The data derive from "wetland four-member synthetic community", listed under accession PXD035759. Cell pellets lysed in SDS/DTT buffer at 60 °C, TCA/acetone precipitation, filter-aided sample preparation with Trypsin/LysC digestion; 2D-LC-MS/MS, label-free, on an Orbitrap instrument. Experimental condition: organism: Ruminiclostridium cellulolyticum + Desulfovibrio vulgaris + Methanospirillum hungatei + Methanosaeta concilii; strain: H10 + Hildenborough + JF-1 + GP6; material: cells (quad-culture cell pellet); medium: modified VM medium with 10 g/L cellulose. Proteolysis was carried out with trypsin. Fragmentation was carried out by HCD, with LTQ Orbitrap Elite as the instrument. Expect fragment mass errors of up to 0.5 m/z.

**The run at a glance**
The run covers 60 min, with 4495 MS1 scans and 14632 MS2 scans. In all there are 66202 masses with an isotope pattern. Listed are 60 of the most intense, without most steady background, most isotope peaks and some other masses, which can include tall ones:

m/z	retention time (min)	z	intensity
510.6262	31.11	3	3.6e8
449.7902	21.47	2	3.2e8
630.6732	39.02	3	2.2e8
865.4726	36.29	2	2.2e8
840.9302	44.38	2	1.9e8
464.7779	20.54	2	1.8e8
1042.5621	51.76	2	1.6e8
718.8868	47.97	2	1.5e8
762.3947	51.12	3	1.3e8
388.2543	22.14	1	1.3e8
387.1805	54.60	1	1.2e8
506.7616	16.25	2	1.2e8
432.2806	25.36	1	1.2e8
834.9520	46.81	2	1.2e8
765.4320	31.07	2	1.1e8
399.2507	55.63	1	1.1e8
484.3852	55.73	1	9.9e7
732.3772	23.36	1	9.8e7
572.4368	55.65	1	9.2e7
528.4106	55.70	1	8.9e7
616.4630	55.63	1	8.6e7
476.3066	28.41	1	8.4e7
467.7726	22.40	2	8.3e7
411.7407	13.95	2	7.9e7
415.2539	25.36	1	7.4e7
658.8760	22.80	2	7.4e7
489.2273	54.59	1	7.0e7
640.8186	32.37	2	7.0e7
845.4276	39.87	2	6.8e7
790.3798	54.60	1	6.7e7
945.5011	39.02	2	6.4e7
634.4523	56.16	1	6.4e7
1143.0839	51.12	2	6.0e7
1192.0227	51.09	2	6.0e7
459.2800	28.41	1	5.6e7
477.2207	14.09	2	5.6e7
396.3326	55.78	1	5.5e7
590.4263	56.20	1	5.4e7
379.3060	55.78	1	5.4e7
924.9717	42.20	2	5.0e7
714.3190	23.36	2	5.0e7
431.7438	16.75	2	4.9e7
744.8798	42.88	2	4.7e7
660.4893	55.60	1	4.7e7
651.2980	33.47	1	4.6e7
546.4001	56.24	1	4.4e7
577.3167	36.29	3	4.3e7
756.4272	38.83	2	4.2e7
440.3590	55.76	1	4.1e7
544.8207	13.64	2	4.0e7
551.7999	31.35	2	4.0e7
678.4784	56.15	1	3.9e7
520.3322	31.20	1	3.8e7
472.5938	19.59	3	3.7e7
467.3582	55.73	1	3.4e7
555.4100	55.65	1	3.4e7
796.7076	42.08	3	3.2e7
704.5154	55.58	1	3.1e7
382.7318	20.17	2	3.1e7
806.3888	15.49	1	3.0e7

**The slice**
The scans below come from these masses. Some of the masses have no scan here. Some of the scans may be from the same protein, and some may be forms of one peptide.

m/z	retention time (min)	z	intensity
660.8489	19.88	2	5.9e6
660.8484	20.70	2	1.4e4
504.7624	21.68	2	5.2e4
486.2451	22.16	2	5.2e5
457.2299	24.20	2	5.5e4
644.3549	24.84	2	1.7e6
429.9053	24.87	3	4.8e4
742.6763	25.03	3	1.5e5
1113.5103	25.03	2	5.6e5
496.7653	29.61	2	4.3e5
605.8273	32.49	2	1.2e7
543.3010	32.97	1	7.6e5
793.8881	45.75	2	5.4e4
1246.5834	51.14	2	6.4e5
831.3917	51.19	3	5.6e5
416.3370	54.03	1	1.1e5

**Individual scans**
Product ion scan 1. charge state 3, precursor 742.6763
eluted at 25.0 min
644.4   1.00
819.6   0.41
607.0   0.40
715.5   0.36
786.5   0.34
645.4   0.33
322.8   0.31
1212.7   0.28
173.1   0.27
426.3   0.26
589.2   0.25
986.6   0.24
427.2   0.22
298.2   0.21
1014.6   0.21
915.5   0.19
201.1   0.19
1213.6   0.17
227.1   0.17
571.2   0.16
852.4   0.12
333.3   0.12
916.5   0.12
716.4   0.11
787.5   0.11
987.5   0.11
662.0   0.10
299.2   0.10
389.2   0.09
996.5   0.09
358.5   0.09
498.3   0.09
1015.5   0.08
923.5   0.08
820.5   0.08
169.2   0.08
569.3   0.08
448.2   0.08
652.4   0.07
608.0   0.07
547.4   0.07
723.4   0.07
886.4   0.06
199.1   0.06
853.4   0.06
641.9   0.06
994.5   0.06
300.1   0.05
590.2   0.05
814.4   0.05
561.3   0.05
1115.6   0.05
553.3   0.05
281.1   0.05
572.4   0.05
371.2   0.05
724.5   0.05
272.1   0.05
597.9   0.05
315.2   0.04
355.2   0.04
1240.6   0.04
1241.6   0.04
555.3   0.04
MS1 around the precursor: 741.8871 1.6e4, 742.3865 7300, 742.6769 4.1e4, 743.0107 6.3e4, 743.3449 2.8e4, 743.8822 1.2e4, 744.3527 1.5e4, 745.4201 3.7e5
Peptide: SISDGEPAEQPEAEAAPVDASR
Reliability: 0.99
From: Transcriptional regulator, putative (DVU_3080, Q726M6, Nitratidesulfovibrio vulgaris)
Annotation: 173.1 (a2); 201.1 (b2); 315.2 (y3-H2O); 322.8 (y6^2); 333.3 (y3); 358.5 (y7^2); 448.2 (y4); 571.2 (b6-H2O); 572.4 (b6-H2O 13C); 589.2 (b6); 590.2 (b6 13C); 597.9 (y12-H2O^2); 607.0 (y12^2); 644.4 (y6); 645.4 (y6 13C); 662.0 (y13-H2O^2); 715.5 (y7); 716.4 (y7 13C); 786.5 (y8); 787.5 (y8 13C); 819.6 (y16^2); 886.4 (b9); 915.5 (y9); 916.5 (y9 13C); 986.6 (y10); 987.5 (y10 13C); 996.5 (b10-H2O); 1014.6 (b10); 1015.5 (b10 13C); 1115.6 (y11); 1212.7 (y12); 1213.6 (y12 13C); 1240.6 (b12)

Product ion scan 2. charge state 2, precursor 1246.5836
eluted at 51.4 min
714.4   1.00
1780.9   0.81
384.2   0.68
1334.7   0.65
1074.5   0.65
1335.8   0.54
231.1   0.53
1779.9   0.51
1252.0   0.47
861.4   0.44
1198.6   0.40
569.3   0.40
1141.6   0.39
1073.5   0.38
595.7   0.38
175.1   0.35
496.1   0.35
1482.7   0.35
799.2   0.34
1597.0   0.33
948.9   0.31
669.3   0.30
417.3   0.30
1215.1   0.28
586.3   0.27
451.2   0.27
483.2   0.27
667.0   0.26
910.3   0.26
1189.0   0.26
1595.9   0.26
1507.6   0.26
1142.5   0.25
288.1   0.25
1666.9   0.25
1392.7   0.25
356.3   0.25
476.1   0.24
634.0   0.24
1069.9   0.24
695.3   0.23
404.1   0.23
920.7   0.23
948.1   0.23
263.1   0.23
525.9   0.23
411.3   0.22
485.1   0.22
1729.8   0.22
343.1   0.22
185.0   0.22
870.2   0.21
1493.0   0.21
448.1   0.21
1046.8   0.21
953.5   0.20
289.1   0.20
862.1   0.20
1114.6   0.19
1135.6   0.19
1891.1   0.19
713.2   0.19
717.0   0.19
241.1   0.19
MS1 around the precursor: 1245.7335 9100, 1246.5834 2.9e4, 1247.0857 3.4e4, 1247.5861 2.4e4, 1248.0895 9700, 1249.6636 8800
Peptide: TEGYYVLANFSSSPDFPAELER
Reliability: 0.99
From: Small ribosomal subunit protein bS6 (rpsF, B8I3W6)
Annotation: 175.1 (y1); 231.1 (b2); 288.1 (b3); 417.3 (y3); 451.2 (b4); 586.3 (a5); 695.3 (b6-H2O); 713.2 (b6); 714.4 (y6); 861.4 (y7); 1073.5 (y9); 1141.6 (b10-NH3); 1142.5 (b10-NH3 13C); 1334.7 (y12); 1335.8 (y12 13C); 1595.9 (y14); 1666.9 (y15); 1779.9 (y16)

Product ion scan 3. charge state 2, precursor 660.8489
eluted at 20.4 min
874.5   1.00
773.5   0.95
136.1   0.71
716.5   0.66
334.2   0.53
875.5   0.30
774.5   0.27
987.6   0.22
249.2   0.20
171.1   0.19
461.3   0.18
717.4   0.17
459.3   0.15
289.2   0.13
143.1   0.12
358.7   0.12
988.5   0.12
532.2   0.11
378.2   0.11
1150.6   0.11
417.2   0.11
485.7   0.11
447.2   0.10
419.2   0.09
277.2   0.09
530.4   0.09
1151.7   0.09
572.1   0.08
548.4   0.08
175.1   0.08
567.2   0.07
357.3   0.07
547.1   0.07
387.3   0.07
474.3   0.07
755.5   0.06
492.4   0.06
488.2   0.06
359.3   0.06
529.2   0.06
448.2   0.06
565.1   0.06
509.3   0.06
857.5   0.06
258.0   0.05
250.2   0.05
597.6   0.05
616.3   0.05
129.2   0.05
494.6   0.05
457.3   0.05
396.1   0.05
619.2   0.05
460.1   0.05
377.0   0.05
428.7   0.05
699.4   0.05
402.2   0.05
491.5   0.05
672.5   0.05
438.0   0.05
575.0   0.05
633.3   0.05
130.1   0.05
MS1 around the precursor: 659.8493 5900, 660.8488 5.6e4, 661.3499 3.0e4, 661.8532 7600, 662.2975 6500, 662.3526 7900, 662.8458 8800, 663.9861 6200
Peptide: AVYLTGPSAGSAAR
Reliability: 0.99
From: DUF4015 domain-containing protein (Ccel_2402, B8I5J6)
Annotation: 136.1 (imm. Y); 143.1 (a2); 171.1 (b2); 175.1 (y1); 334.2 (b3); 358.7 (y8^2); 419.2 (a4); 438.0 (y10^2); 447.2 (b4); 461.3 (y5); 530.4 (b5-H2O); 532.2 (y6); 548.4 (b5); 699.4 (y8-NH3); 716.5 (y8); 717.4 (y8 13C); 755.5 (y9-H2O); 773.5 (y9); 774.5 (y9 13C); 857.5 (y10-NH3); 874.5 (y10); 875.5 (y10 13C); 987.6 (y11); 988.5 (y11 13C); 1150.6 (y12); 1151.7 (y12 13C)

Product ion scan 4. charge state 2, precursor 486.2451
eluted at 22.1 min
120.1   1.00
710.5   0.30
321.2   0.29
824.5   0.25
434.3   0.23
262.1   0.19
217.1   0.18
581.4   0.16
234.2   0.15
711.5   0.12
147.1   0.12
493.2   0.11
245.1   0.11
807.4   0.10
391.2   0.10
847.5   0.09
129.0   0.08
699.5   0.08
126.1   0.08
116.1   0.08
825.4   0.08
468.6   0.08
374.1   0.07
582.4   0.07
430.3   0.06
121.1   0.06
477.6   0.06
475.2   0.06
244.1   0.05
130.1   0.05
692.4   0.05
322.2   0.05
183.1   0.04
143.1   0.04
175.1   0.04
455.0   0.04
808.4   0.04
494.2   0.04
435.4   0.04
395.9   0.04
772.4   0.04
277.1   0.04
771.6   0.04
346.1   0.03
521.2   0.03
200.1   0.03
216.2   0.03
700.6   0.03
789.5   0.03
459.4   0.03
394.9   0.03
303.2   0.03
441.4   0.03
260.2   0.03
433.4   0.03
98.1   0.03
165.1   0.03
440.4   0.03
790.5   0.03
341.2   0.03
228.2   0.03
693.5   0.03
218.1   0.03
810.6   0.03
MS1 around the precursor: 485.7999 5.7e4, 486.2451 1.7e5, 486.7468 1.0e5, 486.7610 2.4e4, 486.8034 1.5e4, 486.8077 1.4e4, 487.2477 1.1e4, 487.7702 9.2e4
Peptide: FNEFISSK
Reliability: 0.99
From: 6,7-dimethyl-8-ribityllumazine synthase (ribH, B8I3K7)
Annotation: 147.1 (y1); 216.2 (y2-H2O); 217.1 (y2-NH3); 234.2 (y2 or a2); 244.1 (b2-H2O); 245.1 (b2-NH3); 262.1 (b2); 303.2 (y3-H2O); 321.2 (y3); 374.1 (b3-NH3); 391.2 (b3); 434.3 (y4); 435.4 (y4 13C); 521.2 (b4-NH3); 581.4 (y5); 582.4 (y5 13C); 692.4 (y6-H2O); 710.5 (y6); 711.5 (y6 13C); 807.4 (b7-H2O or y7-NH3); 824.5 (y7); 825.4 (b7)

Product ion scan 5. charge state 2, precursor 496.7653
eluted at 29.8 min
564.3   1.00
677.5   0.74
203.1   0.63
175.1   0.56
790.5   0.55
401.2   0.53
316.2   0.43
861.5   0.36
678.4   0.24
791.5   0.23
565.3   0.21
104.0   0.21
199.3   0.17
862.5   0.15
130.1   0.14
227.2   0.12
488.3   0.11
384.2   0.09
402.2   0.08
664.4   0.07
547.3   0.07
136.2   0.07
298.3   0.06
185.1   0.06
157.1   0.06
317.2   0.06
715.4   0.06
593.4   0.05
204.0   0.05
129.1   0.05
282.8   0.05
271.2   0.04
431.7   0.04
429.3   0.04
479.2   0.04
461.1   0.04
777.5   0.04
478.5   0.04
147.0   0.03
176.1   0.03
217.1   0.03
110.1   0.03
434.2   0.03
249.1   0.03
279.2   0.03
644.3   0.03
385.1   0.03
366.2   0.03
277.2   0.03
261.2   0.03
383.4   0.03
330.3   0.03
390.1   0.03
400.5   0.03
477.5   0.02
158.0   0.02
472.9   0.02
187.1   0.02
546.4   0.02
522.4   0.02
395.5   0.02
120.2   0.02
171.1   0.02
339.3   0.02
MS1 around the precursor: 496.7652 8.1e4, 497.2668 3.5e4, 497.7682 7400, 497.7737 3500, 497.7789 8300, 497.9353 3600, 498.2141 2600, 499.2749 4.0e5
Peptide: MALLYPER
Reliability: 0.99
From: Thymidylate kinase (tmk, B8I4J0)
Annotation: 136.2 (imm. Y); 157.1 (y1-H2O); 175.1 (y1 or a2); 185.1 (b2-H2O); 203.1 (b2); 298.3 (b3-H2O); 316.2 (b3); 384.2 (y3-NH3); 385.1 (y3-NH3 13C); 401.2 (y3); 402.2 (y3 13C); 429.3 (b4); 546.4 (y4-H2O); 547.3 (y4-NH3); 564.3 (y4); 565.3 (y4 13C); 677.5 (y5); 678.4 (y5 13C); 790.5 (y6); 791.5 (y6 13C); 861.5 (y7); 862.5 (y7 13C)

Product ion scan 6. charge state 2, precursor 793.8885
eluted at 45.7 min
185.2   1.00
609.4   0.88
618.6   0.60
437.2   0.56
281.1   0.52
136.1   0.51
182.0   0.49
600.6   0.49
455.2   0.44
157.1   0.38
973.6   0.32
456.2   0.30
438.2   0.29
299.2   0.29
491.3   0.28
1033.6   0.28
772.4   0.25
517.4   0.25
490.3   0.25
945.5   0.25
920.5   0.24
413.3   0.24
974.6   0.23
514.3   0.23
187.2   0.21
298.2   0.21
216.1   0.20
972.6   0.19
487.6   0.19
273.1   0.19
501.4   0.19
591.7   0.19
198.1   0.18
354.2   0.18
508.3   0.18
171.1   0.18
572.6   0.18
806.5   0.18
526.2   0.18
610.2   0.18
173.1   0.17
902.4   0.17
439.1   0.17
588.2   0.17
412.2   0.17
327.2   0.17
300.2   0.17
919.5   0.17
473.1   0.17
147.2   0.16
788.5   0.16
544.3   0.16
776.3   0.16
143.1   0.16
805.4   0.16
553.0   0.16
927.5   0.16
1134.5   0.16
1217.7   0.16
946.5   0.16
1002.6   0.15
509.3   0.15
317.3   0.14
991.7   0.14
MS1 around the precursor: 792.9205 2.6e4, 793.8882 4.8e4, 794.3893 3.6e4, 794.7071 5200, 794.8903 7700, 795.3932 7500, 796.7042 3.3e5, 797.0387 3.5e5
Peptide: IALDTGNSFTNTAVY
Reliability: 0.99
From: Glycoside hydrolase family 43 (Ccel_1972, B8I3H7)
Annotation: 136.1 (imm. Y); 157.1 (a2); 182.0 (y1); 185.2 (b2); 281.1 (y2); 298.2 (b3); 413.3 (b4); 514.3 (b5); 772.4 (b8); 902.4 (y8); 919.5 (b9); 1134.5 (b11)

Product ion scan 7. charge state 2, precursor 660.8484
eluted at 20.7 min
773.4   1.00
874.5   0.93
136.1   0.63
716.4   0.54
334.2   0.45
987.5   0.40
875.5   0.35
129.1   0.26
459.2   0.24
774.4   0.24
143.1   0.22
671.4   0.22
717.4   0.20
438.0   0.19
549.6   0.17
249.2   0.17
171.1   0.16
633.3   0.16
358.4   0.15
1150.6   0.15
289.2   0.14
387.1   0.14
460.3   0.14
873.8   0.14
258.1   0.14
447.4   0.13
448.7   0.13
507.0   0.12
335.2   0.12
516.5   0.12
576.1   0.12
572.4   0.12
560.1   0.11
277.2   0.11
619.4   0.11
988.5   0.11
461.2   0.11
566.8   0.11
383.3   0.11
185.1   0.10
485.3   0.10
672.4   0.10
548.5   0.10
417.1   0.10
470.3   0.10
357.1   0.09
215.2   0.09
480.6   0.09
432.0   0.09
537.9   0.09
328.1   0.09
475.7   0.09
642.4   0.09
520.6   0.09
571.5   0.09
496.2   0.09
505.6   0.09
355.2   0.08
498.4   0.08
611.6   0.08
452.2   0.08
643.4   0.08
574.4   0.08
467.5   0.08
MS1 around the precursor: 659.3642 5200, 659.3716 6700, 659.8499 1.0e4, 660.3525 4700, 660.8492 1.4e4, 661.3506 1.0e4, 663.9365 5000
The same precursor as scan 3 and at about the same time. The peaks in common include scan 3's b4, b5, y8, y9, y10, y10^2, y11 and y12.
Peptide: AVYLTGPSAGSAAR
Reliability: 0.99
From: DUF4015 domain-containing protein (Ccel_2402, B8I5J6)
Annotation: 136.1 (imm. Y); 143.1 (a2); 171.1 (b2); 334.2 (b3); 438.0 (y10^2); 447.4 (b4); 548.5 (b5); 619.4 (y7); 716.4 (y8); 717.4 (y8 13C); 773.4 (y9); 774.4 (y9 13C); 874.5 (y10); 875.5 (y10 13C); 987.5 (y11); 988.5 (y11 13C); 1150.6 (y12)

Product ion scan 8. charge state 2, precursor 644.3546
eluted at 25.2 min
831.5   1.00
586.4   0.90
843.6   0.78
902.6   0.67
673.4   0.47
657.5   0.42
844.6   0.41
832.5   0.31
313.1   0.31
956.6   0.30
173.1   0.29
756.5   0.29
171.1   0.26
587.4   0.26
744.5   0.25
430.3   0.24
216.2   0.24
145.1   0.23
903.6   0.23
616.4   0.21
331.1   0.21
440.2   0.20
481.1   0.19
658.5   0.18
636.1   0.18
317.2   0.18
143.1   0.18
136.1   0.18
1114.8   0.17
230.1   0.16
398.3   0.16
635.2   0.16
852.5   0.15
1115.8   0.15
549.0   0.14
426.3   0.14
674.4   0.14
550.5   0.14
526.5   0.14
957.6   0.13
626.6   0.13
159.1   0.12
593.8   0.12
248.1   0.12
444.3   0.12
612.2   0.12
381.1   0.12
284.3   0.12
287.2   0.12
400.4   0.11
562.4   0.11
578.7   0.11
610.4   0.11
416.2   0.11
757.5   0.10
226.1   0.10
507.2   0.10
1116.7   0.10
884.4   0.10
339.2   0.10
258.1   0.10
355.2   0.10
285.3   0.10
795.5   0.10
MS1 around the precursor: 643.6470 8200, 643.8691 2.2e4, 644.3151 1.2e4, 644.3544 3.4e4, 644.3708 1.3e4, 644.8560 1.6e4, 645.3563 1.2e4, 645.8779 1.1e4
Peptide: GLSQASASGVLAAR
Reliability: 0.99
From: FAD dependent oxidoreductase (Ccel_1403, B8I1F9)
Annotation: 143.1 (a2); 171.1 (b2); 258.1 (b3); 317.2 (y3); 430.3 (y4); 440.2 (b5-NH3); 586.4 (y6); 587.4 (y6 13C); 673.4 (y7); 674.4 (y7 13C); 744.5 (y8); 831.5 (y9); 832.5 (y9 13C); 902.6 (y10); 903.6 (y10 13C)

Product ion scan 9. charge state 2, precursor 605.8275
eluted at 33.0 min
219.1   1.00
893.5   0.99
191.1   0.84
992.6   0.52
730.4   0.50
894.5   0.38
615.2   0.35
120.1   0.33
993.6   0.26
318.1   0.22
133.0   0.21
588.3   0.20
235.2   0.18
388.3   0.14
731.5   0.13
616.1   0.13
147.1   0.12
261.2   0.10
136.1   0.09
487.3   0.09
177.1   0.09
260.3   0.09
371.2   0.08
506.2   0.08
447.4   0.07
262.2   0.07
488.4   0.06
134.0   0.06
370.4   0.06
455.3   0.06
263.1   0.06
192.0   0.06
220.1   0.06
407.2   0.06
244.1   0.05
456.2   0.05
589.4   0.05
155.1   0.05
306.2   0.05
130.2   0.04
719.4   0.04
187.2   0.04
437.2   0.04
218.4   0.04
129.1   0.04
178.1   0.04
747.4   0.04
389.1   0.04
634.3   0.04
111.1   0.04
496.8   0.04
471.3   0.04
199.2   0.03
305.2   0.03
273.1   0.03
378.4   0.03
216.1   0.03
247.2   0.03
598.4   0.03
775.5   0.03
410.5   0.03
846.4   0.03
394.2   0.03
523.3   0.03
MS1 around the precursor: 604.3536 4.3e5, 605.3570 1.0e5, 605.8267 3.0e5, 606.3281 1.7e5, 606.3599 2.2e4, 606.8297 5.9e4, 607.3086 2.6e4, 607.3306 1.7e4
Peptide: no peptide assigned

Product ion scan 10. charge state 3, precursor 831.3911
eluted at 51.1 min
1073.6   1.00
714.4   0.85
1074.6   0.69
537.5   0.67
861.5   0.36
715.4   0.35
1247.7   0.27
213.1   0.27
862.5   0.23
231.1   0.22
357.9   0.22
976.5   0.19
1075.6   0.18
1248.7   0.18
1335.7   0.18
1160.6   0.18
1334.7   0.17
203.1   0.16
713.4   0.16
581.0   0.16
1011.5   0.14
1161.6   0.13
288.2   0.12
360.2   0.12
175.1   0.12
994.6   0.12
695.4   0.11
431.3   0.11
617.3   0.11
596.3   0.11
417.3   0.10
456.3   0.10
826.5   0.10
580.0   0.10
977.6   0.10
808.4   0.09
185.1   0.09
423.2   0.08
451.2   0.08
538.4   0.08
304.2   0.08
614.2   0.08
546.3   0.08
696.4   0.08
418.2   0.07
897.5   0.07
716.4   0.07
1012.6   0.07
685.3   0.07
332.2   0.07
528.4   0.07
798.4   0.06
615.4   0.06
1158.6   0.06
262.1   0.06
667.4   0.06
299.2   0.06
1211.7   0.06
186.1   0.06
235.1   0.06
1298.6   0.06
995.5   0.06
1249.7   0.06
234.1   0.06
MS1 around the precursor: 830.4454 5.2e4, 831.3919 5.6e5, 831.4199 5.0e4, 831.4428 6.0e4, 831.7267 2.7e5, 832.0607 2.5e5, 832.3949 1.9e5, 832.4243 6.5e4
Same neutral mass as scan 2, in a different charge state and at about the same time. Recurring here: scan 2's b4, b6, y1, y3, y6, y7, y9 and y12.
Peptide: TEGYYVLANFSSSPDFPAELER
Reliability: 0.99
From: Small ribosomal subunit protein bS6 (rpsF, B8I3W6)
Annotation: 175.1 (y1); 203.1 (a2); 213.1 (b2-H2O); 231.1 (b2); 288.2 (b3); 304.2 (y2); 357.9 (y6^2); 417.3 (y3); 423.2 (a4); 431.3 (y7^2); 451.2 (b4); 537.5 (y9^2); 546.3 (y4); 581.0 (y10^2); 596.3 (b5-H2O); 614.2 (b5); 617.3 (y5); 685.3 (a6); 695.4 (b6-H2O); 713.4 (b6); 714.4 (y6); 715.4 (y6 13C); 808.4 (b7-H2O); 826.5 (b7); 861.5 (y7); 862.5 (y7 13C); 897.5 (b8); 976.5 (y8); 977.6 (y8 13C); 1011.5 (b9); 1073.6 (y9); 1074.6 (y9 13C); 1158.6 (b10); 1160.6 (y10); 1161.6 (y10 13C); 1247.7 (y11); 1248.7 (y11 13C); 1334.7 (y12)

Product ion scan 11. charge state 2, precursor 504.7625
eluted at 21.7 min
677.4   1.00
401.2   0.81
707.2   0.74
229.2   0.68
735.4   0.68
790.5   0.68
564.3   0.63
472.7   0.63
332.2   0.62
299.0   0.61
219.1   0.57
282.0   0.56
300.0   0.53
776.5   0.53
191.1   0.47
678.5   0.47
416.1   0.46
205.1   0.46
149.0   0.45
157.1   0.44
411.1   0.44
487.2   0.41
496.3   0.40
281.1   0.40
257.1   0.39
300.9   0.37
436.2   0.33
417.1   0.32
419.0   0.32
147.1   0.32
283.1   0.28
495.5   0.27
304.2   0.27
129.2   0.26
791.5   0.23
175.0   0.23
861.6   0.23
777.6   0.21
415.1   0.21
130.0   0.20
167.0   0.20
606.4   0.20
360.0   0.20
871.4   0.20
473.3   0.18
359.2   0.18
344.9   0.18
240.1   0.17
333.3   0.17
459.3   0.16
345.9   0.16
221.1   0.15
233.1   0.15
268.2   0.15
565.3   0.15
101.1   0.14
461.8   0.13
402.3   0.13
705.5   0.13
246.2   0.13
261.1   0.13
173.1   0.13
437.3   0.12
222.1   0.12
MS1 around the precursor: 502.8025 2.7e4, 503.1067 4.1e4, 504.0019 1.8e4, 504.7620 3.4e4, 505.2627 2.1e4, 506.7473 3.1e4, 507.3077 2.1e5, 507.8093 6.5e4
Relative to scan 5, the neutral mass is about 15.99 Da heavier. The peaks in common include scan 5's y3, y4, y5, y6 and y7. Moved by the same mass: scan 5's b2 to 219.1, b3 to 332.2.
Peptide: M[Oxidation]ALLYPER
Reliability: 0.99
From: Thymidylate kinase (tmk, B8I4J0)
Annotation: 157.1 (y1-H2O); 175.0 (y1); 191.1 (a2); 219.1 (b2); 304.2 (y2 or a3); 332.2 (b3); 401.2 (y3); 402.3 (y3 13C); 564.3 (y4); 565.3 (y4 13C); 677.4 (y5); 678.5 (y5 13C); 705.5 (b6); 790.5 (y6); 791.5 (y6 13C); 861.6 (y7)

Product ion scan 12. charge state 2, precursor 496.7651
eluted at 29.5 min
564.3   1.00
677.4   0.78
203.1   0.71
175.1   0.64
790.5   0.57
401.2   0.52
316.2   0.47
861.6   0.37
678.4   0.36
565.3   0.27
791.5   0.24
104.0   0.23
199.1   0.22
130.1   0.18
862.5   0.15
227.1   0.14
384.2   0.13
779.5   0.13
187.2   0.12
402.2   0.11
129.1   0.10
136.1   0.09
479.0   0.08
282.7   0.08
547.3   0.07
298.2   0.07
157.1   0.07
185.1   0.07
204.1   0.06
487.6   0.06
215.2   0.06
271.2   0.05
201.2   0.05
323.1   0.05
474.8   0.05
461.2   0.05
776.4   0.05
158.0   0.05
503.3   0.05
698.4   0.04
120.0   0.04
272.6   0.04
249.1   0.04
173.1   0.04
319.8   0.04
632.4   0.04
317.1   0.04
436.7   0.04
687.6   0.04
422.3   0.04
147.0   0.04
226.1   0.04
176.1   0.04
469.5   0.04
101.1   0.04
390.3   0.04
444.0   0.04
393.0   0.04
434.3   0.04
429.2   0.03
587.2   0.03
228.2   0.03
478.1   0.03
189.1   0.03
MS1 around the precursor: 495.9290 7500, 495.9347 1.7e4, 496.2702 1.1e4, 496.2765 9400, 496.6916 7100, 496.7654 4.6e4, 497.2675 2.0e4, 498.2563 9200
The same precursor as scan 5 and at about the same time. The peaks in common include scan 5's b2, b3, b4, y3, y4, y5, y6 and y7.
Peptide: MALLYPER
Reliability: 0.99
From: Thymidylate kinase (tmk, B8I4J0)
Annotation: 136.1 (imm. Y); 157.1 (y1-H2O); 175.1 (a2 or y1); 185.1 (b2-H2O); 203.1 (b2); 282.7 (y4^2); 298.2 (b3-H2O); 316.2 (b3); 384.2 (y3-NH3); 401.2 (y3); 402.2 (y3 13C); 429.2 (b4); 547.3 (y4-NH3); 564.3 (y4); 565.3 (y4 13C); 677.4 (y5); 678.4 (y5 13C); 790.5 (y6); 791.5 (y6 13C); 861.6 (y7); 862.5 (y7 13C)

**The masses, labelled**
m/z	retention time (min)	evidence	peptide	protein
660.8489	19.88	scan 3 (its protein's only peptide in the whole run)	AVYLTGPSAGSAAR	DUF4015 domain-containing protein (B8I5J6) (rests on one peptide)
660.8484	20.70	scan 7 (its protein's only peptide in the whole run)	AVYLTGPSAGSAAR	DUF4015 domain-containing protein (B8I5J6) (rests on one peptide)
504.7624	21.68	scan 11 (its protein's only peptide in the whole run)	M[Oxidation]ALLYPER	tmk (rests on one peptide)
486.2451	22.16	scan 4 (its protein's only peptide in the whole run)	FNEFISSK	ribH (rests on one peptide)
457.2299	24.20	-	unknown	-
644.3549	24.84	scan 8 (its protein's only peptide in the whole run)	GLSQASASGVLAAR	FAD dependent oxidoreductase (B8I1F9) (rests on one peptide)
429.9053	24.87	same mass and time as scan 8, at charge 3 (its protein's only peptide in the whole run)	GLSQASASGVLAAR	FAD dependent oxidoreductase (B8I1F9) (rests on one peptide)
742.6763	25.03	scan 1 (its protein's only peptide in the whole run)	SISDGEPAEQPEAEAAPVDASR	Transcriptional regulator, putative (Q726M6) (rests on one peptide)
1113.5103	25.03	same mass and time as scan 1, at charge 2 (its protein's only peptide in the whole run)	SISDGEPAEQPEAEAAPVDASR	Transcriptional regulator, putative (Q726M6) (rests on one peptide)
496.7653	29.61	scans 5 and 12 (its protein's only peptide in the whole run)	MALLYPER	tmk (rests on one peptide)
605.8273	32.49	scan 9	unknown	-
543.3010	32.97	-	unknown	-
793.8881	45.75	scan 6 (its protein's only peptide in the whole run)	IALDTGNSFTNTAVY	Glycoside hydrolase family 43 (B8I3H7) (rests on one peptide)
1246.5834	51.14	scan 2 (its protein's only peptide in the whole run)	TEGYYVLANFSSSPDFPAELER	rpsF (rests on one peptide)
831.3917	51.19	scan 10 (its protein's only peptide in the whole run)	TEGYYVLANFSSSPDFPAELER	rpsF (rests on one peptide)
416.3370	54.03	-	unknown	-